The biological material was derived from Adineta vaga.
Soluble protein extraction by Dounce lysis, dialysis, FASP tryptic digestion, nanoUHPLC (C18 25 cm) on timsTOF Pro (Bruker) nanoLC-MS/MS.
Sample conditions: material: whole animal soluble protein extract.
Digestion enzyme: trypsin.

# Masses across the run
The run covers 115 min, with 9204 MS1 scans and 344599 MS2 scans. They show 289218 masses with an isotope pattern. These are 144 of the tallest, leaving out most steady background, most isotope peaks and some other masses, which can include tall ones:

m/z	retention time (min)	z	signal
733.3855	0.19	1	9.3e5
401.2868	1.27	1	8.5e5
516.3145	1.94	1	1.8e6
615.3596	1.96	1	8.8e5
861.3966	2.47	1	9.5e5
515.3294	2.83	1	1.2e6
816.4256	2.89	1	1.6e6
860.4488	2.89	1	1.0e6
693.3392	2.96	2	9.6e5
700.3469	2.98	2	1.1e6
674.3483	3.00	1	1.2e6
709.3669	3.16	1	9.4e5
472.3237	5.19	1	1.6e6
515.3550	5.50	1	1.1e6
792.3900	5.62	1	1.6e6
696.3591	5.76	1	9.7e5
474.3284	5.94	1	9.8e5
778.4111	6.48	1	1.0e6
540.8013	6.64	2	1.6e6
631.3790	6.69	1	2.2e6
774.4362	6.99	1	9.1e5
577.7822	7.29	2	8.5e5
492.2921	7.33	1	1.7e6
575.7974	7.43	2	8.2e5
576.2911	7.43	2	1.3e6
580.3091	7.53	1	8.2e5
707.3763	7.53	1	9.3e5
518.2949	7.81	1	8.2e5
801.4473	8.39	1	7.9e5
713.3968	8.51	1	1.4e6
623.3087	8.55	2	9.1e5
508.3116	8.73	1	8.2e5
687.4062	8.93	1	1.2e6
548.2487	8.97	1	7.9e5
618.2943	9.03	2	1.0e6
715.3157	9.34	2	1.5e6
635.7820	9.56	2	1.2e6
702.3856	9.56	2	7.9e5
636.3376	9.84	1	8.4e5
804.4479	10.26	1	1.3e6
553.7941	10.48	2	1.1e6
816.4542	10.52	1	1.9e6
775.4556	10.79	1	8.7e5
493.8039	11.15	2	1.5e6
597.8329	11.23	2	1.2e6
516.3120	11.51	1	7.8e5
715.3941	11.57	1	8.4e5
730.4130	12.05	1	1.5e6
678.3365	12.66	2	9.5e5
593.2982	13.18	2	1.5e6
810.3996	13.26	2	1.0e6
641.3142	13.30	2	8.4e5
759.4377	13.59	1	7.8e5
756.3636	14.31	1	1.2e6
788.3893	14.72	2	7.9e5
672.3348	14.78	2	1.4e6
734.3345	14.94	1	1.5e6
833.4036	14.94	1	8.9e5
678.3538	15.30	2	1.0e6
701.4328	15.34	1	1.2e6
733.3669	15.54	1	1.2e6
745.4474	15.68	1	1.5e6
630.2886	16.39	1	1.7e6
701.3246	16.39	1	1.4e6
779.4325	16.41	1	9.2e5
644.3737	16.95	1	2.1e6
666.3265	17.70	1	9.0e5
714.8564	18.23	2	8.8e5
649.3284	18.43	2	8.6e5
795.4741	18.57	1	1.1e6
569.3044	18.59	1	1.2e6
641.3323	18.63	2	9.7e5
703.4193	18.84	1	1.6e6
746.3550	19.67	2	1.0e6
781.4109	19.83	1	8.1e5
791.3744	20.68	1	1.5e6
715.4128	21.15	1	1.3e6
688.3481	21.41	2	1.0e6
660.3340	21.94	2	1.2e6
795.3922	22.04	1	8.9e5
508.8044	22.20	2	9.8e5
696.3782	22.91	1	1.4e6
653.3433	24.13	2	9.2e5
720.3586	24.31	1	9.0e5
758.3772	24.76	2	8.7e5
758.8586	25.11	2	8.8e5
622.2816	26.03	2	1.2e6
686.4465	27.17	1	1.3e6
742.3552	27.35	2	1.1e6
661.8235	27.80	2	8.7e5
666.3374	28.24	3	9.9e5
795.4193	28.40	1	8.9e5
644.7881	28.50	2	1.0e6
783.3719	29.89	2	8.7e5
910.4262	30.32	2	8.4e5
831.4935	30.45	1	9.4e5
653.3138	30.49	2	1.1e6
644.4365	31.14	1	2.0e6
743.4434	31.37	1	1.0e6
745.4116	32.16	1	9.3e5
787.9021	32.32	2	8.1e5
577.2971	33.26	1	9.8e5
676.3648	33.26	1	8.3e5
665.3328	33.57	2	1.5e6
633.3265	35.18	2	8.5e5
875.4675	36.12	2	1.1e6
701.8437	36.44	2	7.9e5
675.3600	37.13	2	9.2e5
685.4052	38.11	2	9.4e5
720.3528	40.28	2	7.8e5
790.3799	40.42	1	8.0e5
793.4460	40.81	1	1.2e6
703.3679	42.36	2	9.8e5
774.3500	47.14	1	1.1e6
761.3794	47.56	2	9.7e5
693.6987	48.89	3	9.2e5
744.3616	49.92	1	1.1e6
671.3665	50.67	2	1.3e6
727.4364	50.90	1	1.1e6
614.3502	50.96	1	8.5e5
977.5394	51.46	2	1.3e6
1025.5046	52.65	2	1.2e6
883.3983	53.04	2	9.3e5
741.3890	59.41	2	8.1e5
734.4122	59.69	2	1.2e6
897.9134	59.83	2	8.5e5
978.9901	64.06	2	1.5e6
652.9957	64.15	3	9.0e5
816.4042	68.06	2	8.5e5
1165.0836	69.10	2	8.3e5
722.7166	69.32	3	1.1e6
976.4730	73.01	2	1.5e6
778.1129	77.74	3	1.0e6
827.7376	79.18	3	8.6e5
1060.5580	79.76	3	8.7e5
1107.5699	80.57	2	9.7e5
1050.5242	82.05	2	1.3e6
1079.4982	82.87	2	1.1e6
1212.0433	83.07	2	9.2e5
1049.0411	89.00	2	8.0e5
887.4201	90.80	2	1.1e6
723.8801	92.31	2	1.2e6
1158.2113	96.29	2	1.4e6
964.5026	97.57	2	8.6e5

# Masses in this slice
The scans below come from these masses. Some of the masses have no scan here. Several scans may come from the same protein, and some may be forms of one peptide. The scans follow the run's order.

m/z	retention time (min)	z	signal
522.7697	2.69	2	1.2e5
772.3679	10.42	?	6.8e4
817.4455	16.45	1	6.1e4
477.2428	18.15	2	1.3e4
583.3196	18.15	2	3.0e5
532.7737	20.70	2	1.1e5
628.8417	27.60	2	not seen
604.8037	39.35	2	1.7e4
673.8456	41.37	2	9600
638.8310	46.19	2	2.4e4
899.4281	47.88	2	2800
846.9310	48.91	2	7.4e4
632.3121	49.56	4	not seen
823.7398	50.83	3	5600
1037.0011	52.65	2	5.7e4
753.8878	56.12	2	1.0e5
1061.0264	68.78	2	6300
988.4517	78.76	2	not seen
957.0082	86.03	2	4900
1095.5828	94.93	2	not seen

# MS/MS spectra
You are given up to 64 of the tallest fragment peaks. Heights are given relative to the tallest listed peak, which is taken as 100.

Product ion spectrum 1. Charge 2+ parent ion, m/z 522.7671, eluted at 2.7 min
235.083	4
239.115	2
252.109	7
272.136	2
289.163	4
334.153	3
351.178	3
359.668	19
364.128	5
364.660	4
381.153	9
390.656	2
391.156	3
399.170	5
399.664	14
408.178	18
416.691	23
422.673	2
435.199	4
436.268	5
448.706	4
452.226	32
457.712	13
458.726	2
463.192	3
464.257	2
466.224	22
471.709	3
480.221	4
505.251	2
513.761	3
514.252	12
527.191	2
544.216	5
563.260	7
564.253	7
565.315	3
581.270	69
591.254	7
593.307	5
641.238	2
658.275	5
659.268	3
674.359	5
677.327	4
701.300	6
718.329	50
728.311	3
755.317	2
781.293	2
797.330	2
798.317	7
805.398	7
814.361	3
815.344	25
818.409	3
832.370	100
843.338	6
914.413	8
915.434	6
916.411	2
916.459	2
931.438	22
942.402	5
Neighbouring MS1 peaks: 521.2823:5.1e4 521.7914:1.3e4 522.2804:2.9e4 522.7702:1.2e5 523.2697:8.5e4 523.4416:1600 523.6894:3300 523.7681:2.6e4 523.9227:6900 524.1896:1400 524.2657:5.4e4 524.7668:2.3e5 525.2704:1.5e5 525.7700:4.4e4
Candidate: IVNHEYNR - very strong
Protein: a variant or close relative of Large ribosomal subunit protein eL14 (VCS650_LOCUS24290, A0A814UNX3, Adineta steineri)
Assigned peaks:
ion	m/z
y2	289.163
y3	452.226
y4	581.270
y5	718.329
y5++	359.668
y6	832.370
y6++	416.691
y7	931.438
y7++	466.224
b5	593.307
y2-NH3	272.136
y3-NH3	435.199
y4-H2O	563.260
y5-NH3	701.300
y6-H2O	814.361
y6-NH3	815.344
y6-NH3++	408.178
y7-NH3	914.413
y7-NH3++	457.712
a5	565.315
precursor-H2O++	513.761
precursor-NH3++	514.252
int. NH	252.109
int. VNH	351.178
int. NHE	381.153
int. VNHE	480.221
int. NHEY	544.216

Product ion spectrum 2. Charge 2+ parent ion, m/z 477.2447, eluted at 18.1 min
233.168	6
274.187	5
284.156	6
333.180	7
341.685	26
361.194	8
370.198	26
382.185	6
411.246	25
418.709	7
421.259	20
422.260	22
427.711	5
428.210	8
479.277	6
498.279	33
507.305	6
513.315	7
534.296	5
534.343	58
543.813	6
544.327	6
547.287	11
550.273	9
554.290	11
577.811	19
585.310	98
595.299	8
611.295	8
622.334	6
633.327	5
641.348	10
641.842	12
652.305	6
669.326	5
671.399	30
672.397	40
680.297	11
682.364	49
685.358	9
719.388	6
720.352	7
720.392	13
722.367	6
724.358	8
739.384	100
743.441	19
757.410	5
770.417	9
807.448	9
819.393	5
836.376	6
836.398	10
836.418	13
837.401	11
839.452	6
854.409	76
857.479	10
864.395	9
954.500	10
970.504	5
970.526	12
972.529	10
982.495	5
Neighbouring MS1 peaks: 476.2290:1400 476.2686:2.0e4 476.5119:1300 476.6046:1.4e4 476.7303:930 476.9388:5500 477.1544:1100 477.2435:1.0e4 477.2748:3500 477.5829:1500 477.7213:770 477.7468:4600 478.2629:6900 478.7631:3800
Candidate: VDGPSSHVR - very strong
Protein: Large ribosomal subunit protein eL14 (VCS650_LOCUS24290, A0A814UNX3, Adineta steineri)
Assigned peaks:
ion	m/z
y2	274.187
y3	411.246
y4	498.279
y5	585.310
y6	682.364
y6++	341.685
y7	739.384
y7++	370.198
y8	854.409
y8++	427.711
b7	680.297
y5-H2O++	284.156
y7-H2O++	361.194
y8-H2O	836.398
a7	652.305

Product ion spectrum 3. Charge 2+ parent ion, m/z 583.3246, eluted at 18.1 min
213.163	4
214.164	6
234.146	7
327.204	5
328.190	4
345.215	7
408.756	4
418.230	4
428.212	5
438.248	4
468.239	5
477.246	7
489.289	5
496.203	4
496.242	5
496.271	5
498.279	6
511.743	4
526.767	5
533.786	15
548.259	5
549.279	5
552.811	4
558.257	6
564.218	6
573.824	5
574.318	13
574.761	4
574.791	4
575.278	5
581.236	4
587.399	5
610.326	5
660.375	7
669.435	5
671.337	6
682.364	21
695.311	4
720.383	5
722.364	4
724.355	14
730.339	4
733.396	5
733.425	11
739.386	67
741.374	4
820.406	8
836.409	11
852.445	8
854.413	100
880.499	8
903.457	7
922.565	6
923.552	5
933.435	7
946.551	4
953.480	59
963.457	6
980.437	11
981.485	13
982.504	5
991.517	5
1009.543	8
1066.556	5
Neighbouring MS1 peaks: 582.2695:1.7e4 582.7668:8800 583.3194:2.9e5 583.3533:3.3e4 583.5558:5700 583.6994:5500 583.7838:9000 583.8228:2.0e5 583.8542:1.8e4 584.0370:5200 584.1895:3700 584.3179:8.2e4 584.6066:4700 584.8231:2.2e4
Relative to scan 2, this peptide measures about 212.16 Da heavier. The two peak together, so the shorter may have broken off the longer in the ion source. The peaks in common include that scan's y4, y6, y7 and y8. Shifted by that mass, divided by the ion's charge: scan 2's y8++ to 533.786 (y10++ here).
Candidate: VLVDGPSSHVR - very strong
Protein: Large ribosomal subunit protein eL14 (VCS650_LOCUS24290, A0A814UNX3, Adineta steineri)
Assigned peaks:
ion	m/z
y4	498.279
y6	682.364
y7	739.386
y8	854.413
y9	953.480
y9++	477.246
y10	1066.556
y10++	533.786
b2	213.163
b10	991.517
b10++	496.271
y7-NH3	722.364
y8-H2O	836.409
y9-H2O++	468.239
precursor-H2O++	574.318
int. LVD	328.190
Further peaks fit a co-eluting peptide: NAEKDIFDSK (2+), giving y2 234.146, y4 496.242, b5 558.257, b6 671.337, y6 724.355, y7 852.445, b8 933.435, y8 981.485

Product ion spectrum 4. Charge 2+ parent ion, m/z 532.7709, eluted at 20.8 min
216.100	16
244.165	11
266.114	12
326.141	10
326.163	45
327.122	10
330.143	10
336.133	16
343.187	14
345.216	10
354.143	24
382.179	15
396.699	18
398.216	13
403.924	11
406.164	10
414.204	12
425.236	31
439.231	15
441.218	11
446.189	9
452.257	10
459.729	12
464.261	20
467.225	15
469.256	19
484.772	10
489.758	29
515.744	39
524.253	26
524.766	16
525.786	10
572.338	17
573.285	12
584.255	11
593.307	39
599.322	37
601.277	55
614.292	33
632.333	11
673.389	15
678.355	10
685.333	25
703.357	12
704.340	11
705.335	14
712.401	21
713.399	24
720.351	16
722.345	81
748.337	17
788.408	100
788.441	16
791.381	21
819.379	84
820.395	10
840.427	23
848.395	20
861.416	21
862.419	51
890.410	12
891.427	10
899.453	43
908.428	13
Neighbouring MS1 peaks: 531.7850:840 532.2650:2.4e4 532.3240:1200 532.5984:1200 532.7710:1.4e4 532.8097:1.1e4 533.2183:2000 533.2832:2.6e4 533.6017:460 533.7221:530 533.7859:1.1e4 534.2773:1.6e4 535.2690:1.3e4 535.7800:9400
Candidate: WREEFAAR - strong
Protein: Clathrin light chain (EDS130_LOCUS11622, A0A814C5I5, Adineta ricciae)
Assigned peaks:
ion	m/z
y4	464.261
y5	593.307
y6	722.345
b2	343.187
b4	601.277
b5	748.337
b6	819.379
b7	890.410
y6-H2O	704.340
y7-NH3	861.416
b2-NH3	326.163
b4-NH3	584.255
a5	720.351
a6	791.381
a7	862.419
precursor-NH3++	524.253

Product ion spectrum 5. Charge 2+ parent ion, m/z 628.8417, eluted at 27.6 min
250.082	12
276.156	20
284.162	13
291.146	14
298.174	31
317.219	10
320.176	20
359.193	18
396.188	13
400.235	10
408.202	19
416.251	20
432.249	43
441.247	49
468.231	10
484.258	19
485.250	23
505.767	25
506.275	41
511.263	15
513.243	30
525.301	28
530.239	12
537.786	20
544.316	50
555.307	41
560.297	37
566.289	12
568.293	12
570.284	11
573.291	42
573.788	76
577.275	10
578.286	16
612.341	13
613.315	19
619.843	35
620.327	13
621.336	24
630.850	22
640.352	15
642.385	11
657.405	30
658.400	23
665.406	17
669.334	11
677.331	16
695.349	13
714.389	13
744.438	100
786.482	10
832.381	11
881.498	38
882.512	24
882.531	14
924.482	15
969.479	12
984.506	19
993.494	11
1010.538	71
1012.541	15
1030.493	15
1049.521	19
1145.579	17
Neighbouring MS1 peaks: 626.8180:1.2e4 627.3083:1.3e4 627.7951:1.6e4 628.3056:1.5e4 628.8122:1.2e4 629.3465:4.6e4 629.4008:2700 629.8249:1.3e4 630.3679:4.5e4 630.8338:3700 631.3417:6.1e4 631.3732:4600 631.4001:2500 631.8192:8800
Candidate: FVEHSLQQLR - very strong
Protein: Histone-lysine N-methyltransferase trr (EDS130_LOCUS27424, A0A814ZAP9, Adineta ricciae)
Assigned peaks:
ion	m/z
y4	544.316
y5	657.405
y6	744.438
y7	881.498
y7++	441.247
y8	1010.538
y8++	505.767
y9++	555.307
b4	513.243
b8	969.479
b8++	485.250
y7-H2O++	432.249
b6-H2O	695.349
precursor-H2O++	619.843
precursor-NH3++	620.327

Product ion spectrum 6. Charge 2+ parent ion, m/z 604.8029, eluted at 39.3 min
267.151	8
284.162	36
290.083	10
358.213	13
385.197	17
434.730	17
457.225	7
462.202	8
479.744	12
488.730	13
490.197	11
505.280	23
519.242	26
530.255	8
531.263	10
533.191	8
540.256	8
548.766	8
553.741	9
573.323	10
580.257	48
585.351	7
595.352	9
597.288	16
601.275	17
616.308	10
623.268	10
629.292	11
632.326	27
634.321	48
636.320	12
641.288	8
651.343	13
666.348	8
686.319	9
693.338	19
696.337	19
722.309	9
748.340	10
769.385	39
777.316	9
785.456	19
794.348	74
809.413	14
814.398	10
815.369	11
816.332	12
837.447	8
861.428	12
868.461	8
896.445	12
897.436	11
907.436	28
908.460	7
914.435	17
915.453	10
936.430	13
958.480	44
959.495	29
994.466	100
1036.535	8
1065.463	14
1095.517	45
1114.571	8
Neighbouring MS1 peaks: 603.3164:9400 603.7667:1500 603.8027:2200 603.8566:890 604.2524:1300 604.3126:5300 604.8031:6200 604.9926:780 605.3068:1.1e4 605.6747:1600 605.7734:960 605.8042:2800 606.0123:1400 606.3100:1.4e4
Candidate: ITSLC[Carbamidomethyl]EFNPK - very strong
Protein: Clathrin light chain (EDS130_LOCUS11622, A0A814C5I5, Adineta ricciae)
Assigned peaks:
ion	m/z
y3	358.213
y4	505.280
y5	634.321
y6	794.348
y7	907.436
y8	994.466
y9	1095.517
y5-H2O	616.308
y6-NH3	777.316
y8-H2O++	488.730
b3-H2O	284.162
b6-H2O	686.319
int. TSLC[Carbamidomethyl]	462.202
int. SLC[Carbamidomethyl]E	490.197

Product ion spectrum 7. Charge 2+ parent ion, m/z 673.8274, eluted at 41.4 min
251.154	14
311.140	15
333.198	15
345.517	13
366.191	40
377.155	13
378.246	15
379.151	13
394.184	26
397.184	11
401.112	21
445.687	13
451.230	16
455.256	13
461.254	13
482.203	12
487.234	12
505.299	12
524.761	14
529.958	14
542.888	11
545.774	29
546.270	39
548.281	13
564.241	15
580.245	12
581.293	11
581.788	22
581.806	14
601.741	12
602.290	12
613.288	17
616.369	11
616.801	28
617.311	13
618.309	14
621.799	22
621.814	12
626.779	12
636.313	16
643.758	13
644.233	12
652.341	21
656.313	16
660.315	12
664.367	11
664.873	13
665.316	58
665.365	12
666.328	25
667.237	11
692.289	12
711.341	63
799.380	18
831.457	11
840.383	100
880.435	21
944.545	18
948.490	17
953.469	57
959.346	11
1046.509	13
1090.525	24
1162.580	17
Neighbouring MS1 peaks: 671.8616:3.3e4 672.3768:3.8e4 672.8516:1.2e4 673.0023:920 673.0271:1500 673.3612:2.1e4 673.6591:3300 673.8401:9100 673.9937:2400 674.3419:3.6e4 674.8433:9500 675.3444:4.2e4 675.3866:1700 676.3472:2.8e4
Candidate: unidentified

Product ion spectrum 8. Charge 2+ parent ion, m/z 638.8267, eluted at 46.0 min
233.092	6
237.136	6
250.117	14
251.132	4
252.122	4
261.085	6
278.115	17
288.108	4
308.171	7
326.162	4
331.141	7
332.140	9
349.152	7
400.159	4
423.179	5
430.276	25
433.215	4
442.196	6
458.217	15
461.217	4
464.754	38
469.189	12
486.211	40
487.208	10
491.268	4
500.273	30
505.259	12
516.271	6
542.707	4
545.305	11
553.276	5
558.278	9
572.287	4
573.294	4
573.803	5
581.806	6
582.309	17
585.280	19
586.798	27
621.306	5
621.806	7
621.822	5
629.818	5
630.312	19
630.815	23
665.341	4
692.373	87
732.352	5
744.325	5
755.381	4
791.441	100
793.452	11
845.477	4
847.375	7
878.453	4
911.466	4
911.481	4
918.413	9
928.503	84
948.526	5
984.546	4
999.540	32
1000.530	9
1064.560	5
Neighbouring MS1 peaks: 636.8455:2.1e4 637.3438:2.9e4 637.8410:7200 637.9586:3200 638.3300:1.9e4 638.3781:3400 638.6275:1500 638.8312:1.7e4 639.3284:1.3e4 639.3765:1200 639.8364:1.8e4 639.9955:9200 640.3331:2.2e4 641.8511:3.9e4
Candidate: NYAHVFDALAR - very strong
Protein: Mitochondrial 2-oxoglutarate/malate carrier protein (BJG266_LOCUS1329, A0A814YLN7, Adineta steineri)
Assigned peaks:
ion	m/z
y4	430.276
y5	545.305
y6	692.373
y7	791.441
y8	928.503
y8++	464.754
y9	999.540
y9++	500.273
y10++	581.806
b2	278.115
b3	349.152
b4	486.211
b5	585.280
b6	732.352
b7	847.375
b8	918.413
y9-H2O++	491.268
y10-NH3++	573.294
b2-NH3	261.085
b3-H2O	331.141
b4-NH3	469.189
a2	250.117
a4	458.217
precursor-H2O++	629.818
precursor-NH3++	630.312
int. HV	237.136
int. AHV	308.171
precursor-NH3++ 13C	630.815

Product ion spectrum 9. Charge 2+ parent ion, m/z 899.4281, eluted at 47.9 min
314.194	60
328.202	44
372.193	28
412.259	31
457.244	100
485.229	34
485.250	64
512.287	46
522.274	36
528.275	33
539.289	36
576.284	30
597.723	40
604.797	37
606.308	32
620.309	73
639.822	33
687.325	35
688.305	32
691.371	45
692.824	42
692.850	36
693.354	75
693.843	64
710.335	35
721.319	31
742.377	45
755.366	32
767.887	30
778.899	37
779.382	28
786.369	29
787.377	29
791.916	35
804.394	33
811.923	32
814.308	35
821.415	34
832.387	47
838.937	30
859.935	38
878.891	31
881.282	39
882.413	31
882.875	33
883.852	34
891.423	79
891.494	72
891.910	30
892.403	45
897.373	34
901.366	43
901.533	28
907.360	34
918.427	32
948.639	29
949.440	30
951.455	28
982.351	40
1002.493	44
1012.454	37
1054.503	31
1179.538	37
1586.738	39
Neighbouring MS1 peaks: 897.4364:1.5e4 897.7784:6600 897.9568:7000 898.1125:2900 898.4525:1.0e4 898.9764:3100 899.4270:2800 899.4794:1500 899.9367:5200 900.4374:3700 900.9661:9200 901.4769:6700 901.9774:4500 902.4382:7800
Candidate: AKQEYQTYVSDYFR - strong
Protein: Enkurin domain-containing protein (EDS130_LOCUS12056, A0A814IGB6, Adineta ricciae)
Assigned peaks:
ion	m/z
y3	485.250
y6	786.369
y7	949.440
b3	328.202
b4	457.244
b5	620.309
b8	1012.454
b7-NH3	832.387
y6 13C	787.377

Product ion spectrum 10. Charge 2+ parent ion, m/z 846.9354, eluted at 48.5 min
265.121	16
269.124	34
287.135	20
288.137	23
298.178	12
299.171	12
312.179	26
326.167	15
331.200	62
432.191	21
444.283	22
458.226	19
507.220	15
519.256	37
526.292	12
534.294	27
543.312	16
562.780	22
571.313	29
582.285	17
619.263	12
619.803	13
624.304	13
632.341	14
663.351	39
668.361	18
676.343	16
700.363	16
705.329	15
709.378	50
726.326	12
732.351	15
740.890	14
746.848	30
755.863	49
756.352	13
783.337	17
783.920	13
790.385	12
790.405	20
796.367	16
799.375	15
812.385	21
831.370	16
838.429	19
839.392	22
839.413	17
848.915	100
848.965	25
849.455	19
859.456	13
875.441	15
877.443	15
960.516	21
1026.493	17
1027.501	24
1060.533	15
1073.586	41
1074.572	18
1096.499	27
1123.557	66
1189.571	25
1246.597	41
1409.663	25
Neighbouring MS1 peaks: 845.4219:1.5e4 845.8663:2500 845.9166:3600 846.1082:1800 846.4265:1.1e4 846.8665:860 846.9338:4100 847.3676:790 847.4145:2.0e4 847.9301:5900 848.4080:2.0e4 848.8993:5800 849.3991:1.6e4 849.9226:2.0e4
Candidate: GKIC[Carbamidomethyl]C[Carbamidomethyl]ITNIIDQTR selected as M+1 - moderate
Protein: Large ribosomal subunit protein eL14 (VCS650_LOCUS24290, A0A814UNX3, Adineta steineri), if the peptide is right
Assigned peaks:
ion	m/z
y4	519.256
y5	632.341
y7	859.456
y8	960.516
y9	1073.586
b5	619.263
b6	732.351
b9	1060.533

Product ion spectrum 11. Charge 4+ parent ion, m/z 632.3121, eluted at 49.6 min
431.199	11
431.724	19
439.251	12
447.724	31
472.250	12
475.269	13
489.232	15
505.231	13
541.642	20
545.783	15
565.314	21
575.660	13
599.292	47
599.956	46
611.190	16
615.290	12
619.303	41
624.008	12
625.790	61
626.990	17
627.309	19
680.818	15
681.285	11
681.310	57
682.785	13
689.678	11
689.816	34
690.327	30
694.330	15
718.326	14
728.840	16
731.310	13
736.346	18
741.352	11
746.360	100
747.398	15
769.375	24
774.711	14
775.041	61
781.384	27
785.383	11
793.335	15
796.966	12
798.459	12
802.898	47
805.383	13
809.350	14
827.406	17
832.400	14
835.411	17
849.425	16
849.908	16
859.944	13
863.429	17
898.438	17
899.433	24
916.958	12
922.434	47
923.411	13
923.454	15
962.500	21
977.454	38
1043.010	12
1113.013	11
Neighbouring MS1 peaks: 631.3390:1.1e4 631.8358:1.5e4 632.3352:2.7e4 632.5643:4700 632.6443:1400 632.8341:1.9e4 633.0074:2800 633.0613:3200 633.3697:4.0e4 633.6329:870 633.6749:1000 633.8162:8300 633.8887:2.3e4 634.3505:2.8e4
Candidate: SVQAH[Carbamidomethyl]NDLILQC[Carbamidomethyl]LDDKDESIR - weak; alternatively [Carbamidomethyl]-SVQAHNDLILQC[Carbamidomethyl]LDDKDESIR - very weak
Positional isomers that this scan does not fully resolve.
Protein: AP-3 complex subunit delta (XAT740_LOCUS11043, A0A814DHA3, Adineta ricciae), if the peptide is right
Assigned peaks (best match):
ion	m/z
y5	619.303
y6	747.398
y7++	431.724
y8	977.454
y8++	489.232
y10++	625.790
y11++	689.816
y12++	746.360
y13++	802.898
y15++	916.958
b6	694.330
b7	809.350
b8	922.434
y11-H2O++	680.818
y11-NH3++	681.310

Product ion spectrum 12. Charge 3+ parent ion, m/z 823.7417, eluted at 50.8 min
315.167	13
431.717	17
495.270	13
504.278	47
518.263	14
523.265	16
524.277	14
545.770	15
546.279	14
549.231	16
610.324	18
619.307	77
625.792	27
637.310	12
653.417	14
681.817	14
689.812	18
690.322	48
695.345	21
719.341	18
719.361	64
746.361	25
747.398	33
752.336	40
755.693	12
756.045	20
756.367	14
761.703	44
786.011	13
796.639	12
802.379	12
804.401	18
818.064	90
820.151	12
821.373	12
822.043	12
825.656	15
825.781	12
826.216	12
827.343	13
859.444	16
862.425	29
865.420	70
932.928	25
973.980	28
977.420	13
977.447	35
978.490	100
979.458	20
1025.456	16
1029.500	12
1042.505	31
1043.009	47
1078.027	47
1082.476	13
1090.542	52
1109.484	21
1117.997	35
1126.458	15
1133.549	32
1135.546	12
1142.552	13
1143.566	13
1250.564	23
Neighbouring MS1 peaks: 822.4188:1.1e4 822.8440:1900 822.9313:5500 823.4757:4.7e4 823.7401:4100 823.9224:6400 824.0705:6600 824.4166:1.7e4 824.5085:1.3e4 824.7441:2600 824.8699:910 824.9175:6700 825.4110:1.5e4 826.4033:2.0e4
Candidate: SVQAHNDLILQC[Carbamidomethyl]LDDKDESIR - very strong
Protein: AP-3 complex subunit delta (XAT740_LOCUS11043, A0A814DHA3, Adineta ricciae)
Assigned peaks:
ion	m/z
y4	504.278
y5	619.307
y6	747.398
y7	862.425
y7++	431.717
y8	977.447
y9	1090.542
y9++	545.770
y10	1250.564
y10++	625.792
y11++	689.812
y12++	746.361
y14++	859.444
y16++	973.980
y17++	1042.505
y18++	1078.027
y19+++	761.703
b3	315.167
b5	523.265
b6	637.310
b7	752.336
b8	865.420
b9	978.490
b11++	610.324
b14++	804.401
y19-NH3++	1133.549
b12-NH3++	681.817
a5	495.270
precursor-NH3+++	818.064
y17++ 13C	1043.009

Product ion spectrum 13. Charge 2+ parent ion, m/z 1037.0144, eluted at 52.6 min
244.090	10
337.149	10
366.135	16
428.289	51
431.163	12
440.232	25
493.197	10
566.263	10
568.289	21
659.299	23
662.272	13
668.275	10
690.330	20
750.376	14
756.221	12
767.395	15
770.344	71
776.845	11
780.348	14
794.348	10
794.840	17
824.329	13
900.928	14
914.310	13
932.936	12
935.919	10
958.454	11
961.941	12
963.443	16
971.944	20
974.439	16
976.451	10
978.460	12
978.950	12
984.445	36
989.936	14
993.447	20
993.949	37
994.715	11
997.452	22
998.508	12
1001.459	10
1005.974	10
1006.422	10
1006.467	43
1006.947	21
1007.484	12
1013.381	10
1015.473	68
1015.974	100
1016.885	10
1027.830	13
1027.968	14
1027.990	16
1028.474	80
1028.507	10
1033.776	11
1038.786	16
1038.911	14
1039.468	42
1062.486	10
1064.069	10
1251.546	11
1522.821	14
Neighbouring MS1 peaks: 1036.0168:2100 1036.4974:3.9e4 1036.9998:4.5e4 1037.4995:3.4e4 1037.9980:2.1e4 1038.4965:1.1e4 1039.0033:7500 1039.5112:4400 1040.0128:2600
Candidate: unknown

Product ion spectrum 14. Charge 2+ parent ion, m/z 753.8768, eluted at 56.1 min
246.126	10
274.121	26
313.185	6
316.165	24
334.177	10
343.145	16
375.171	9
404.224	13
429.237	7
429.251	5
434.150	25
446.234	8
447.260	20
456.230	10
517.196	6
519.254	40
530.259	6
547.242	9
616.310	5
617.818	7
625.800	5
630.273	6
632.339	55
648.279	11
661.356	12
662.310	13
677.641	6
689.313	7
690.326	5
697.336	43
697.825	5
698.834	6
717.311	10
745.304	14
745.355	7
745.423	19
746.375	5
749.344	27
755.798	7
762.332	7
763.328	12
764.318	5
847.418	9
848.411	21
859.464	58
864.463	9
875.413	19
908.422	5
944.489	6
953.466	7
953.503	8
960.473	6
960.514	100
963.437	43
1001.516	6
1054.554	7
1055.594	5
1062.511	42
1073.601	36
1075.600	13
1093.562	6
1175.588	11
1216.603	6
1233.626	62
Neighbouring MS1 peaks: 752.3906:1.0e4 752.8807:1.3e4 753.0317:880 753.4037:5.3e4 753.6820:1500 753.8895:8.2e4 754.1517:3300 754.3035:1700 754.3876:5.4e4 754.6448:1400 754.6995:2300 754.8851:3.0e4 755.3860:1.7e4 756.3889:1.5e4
Candidate: IC[Carbamidomethyl]C[Carbamidomethyl]ITNIIDQTR - very strong
Protein: Large ribosomal subunit protein eL14 (VCS650_LOCUS24290, A0A814UNX3, Adineta steineri)
Assigned peaks:
ion	m/z
y3	404.224
y4	519.254
y5	632.339
y6	745.423
y7	859.464
y8	960.514
y9	1073.601
y10	1233.626
y11++	697.336
b2	274.121
b3	434.150
b4	547.242
b5	648.279
b6	762.332
b7	875.413
y9-H2O	1055.594
y10-NH3	1216.603
b5-H2O	630.273
b6-NH3	745.304
a2	246.126
a7	847.418
precursor-NH3++	745.355
int. C[Carbamidomethyl]IT	375.171

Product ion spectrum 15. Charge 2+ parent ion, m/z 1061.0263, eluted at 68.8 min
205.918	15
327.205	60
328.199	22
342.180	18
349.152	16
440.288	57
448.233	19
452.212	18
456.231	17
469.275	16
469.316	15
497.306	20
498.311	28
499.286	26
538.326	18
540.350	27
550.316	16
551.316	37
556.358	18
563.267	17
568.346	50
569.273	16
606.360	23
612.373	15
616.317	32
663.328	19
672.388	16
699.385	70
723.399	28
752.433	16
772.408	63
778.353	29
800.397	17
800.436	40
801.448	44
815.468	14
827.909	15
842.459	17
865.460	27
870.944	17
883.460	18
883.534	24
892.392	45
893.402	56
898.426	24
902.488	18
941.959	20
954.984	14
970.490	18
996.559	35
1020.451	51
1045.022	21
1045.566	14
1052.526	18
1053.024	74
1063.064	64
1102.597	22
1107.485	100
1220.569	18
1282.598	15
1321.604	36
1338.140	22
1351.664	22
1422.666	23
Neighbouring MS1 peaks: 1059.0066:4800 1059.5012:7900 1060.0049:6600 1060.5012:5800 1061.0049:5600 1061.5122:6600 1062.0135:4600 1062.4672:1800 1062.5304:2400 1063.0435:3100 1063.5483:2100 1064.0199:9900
Candidate: NVIIGAMTTISQNTNDC[Carbamidomethyl]IR - very strong
Protein: Metalloendopeptidase (EDS130_LOCUS3613, A0A813R6K9, Adineta ricciae)
Assigned peaks:
ion	m/z
y3	448.233
y4	563.267
y6	778.353
y7	892.392
y8	1020.451
y9	1107.485
y10	1220.569
y11	1321.604
y12	1422.666
b3	327.205
b4	440.288
b5	497.306
b6	568.346
b7	699.385
b8	800.436
b6-NH3	551.316
b9-H2O	883.460
b10-H2O	996.559
a5	469.316
a6	540.350
precursor-NH3++	1052.526

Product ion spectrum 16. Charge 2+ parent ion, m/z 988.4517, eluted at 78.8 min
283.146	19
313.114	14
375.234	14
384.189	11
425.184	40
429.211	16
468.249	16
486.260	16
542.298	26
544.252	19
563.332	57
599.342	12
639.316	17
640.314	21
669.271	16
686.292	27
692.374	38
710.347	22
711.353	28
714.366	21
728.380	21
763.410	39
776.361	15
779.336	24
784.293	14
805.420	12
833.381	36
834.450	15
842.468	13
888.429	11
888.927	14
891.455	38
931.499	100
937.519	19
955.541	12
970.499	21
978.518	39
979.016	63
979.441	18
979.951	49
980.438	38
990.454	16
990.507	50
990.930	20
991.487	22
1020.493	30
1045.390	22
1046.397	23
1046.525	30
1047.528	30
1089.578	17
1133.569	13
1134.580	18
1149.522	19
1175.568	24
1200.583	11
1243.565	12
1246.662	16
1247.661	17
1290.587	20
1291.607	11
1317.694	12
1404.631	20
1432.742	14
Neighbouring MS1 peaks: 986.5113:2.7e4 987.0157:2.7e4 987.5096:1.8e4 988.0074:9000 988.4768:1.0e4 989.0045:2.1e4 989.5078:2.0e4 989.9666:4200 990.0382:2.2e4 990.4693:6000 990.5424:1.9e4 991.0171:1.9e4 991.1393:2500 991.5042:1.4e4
Candidate: FYNFNDEDPAAEFIQR - very strong
Protein: Clathrin light chain (EDS130_LOCUS11622, A0A814C5I5, Adineta ricciae)
Assigned peaks:
ion	m/z
y4	563.332
y5	692.374
y6	763.410
y7	834.450
y8	931.499
y9	1046.525
y10	1175.568
y11	1290.587
y12	1404.631
y13++	776.361
y14++	833.381
b3	425.184
b5	686.292
b8	1045.390
b5-NH3	669.271
b6-NH3	784.293
a2	283.146
precursor-H2O++	979.441
b8 13C	1046.397
y9 13C	1047.528

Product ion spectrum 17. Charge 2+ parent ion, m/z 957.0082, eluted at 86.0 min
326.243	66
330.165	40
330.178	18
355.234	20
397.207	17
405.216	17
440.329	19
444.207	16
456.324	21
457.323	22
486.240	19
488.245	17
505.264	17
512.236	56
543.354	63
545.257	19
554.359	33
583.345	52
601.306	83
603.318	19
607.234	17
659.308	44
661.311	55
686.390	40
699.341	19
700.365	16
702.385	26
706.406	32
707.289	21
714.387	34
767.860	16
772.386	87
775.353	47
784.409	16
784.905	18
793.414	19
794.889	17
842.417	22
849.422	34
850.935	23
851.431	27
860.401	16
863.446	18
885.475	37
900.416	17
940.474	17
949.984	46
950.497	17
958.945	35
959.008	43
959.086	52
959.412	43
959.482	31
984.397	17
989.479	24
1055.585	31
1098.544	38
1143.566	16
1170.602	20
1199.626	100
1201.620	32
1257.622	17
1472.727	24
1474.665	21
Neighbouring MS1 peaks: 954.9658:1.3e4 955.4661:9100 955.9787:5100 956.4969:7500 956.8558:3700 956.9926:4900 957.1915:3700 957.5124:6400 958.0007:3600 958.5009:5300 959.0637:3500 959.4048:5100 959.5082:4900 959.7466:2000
Candidate: LQLLDMPLTLNPTGC[Carbamidomethyl]AR - strong
Protein: Histone-lysine N-methyltransferase trr (EDS130_LOCUS27424, A0A814ZAP9, Adineta ricciae)
Assigned peaks:
ion	m/z
y6	661.311
y7	775.353
y9	989.479
y11	1199.626
b3	355.234
b5	583.345
b6	714.387
y9-H2O++	486.240
a6	686.390

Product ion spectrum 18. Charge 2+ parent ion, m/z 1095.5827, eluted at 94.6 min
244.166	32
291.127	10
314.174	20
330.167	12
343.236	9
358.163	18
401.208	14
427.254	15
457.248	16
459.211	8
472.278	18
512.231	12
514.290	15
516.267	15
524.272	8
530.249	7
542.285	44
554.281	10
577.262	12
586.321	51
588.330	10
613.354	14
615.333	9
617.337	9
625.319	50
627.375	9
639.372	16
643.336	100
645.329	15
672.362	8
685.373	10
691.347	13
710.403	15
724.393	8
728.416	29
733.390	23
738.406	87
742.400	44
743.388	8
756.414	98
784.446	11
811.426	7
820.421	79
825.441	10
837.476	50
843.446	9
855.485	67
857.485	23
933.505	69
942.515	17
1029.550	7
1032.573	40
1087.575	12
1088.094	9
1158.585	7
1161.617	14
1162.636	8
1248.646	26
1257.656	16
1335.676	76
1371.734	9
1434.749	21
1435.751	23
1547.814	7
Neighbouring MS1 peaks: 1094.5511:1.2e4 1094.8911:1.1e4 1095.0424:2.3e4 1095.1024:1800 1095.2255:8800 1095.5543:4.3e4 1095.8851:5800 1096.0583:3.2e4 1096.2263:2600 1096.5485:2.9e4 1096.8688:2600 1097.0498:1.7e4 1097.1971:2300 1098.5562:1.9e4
Candidate: no confident match

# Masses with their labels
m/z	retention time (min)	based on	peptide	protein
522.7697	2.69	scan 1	IVNHEYNR	a variant or close relative of Large ribosomal subunit protein eL14 (A0A814UNX3)
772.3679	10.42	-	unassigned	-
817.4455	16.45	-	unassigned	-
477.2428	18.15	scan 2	VDGPSSHVR	Large ribosomal subunit protein eL14 (A0A814UNX3)
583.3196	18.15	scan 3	VLVDGPSSHVR	Large ribosomal subunit protein eL14 (A0A814UNX3)
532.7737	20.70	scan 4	WREEFAAR	Clathrin light chain (A0A814C5I5)
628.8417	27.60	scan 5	FVEHSLQQLR	Histone-lysine N-methyltransferase trr (A0A814ZAP9)
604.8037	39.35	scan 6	ITSLC[Carbamidomethyl]EFNPK	Clathrin light chain (A0A814C5I5)
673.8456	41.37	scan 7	unassigned	-
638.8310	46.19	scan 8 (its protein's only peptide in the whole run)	NYAHVFDALAR	Mitochondrial 2-oxoglutarate/malate carrier protein (A0A814YLN7) (rests on one peptide)
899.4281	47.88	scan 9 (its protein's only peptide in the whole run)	AKQEYQTYVSDYFR	Enkurin domain-containing protein (A0A814IGB6) (rests on one peptide)
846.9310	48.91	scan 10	GKIC[Carbamidomethyl]C[Carbamidomethyl]ITNIIDQTR selected as M+1 (uncertain)	Large ribosomal subunit protein eL14 (A0A814UNX3), if the peptide is right
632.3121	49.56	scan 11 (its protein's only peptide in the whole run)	SVQAH[Carbamidomethyl]NDLILQC[Carbamidomethyl]LDDKDESIR (uncertain)	AP-3 complex subunit delta (A0A814DHA3), if the peptide is right (rests on one peptide)
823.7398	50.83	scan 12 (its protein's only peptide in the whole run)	SVQAHNDLILQC[Carbamidomethyl]LDDKDESIR	AP-3 complex subunit delta (A0A814DHA3) (rests on one peptide)
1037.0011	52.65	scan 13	unassigned	-
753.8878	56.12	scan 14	IC[Carbamidomethyl]C[Carbamidomethyl]ITNIIDQTR	Large ribosomal subunit protein eL14 (A0A814UNX3)
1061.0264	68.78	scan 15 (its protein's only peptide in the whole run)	NVIIGAMTTISQNTNDC[Carbamidomethyl]IR	Metalloendopeptidase (A0A813R6K9) (rests on one peptide)
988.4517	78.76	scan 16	FYNFNDEDPAAEFIQR	Clathrin light chain (A0A814C5I5)
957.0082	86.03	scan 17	LQLLDMPLTLNPTGC[Carbamidomethyl]AR	Histone-lysine N-methyltransferase trr (A0A814ZAP9)
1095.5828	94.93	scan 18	unassigned	-

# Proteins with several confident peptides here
- Scans 1, 2, 3 and 14: 4 peptides of Large ribosomal subunit protein eL14 (VCS650_LOCUS24290, A0A814UNX3, Adineta steineri) or of its close relatives. Scan 10 may belong here too.
- Scans 4, 6 and 16: 3 peptides of Clathrin light chain (EDS130_LOCUS11622, A0A814C5I5, Adineta ricciae). These scans cover residues 22-37, 104-111 and 183-192 of its 218 residues.
- Scans 5 and 17: 2 peptides of Histone-lysine N-methyltransferase trr (EDS130_LOCUS27424, A0A814ZAP9, Adineta ricciae). These scans cover residues 639-648 and 1439-1455 of its 1655 residues.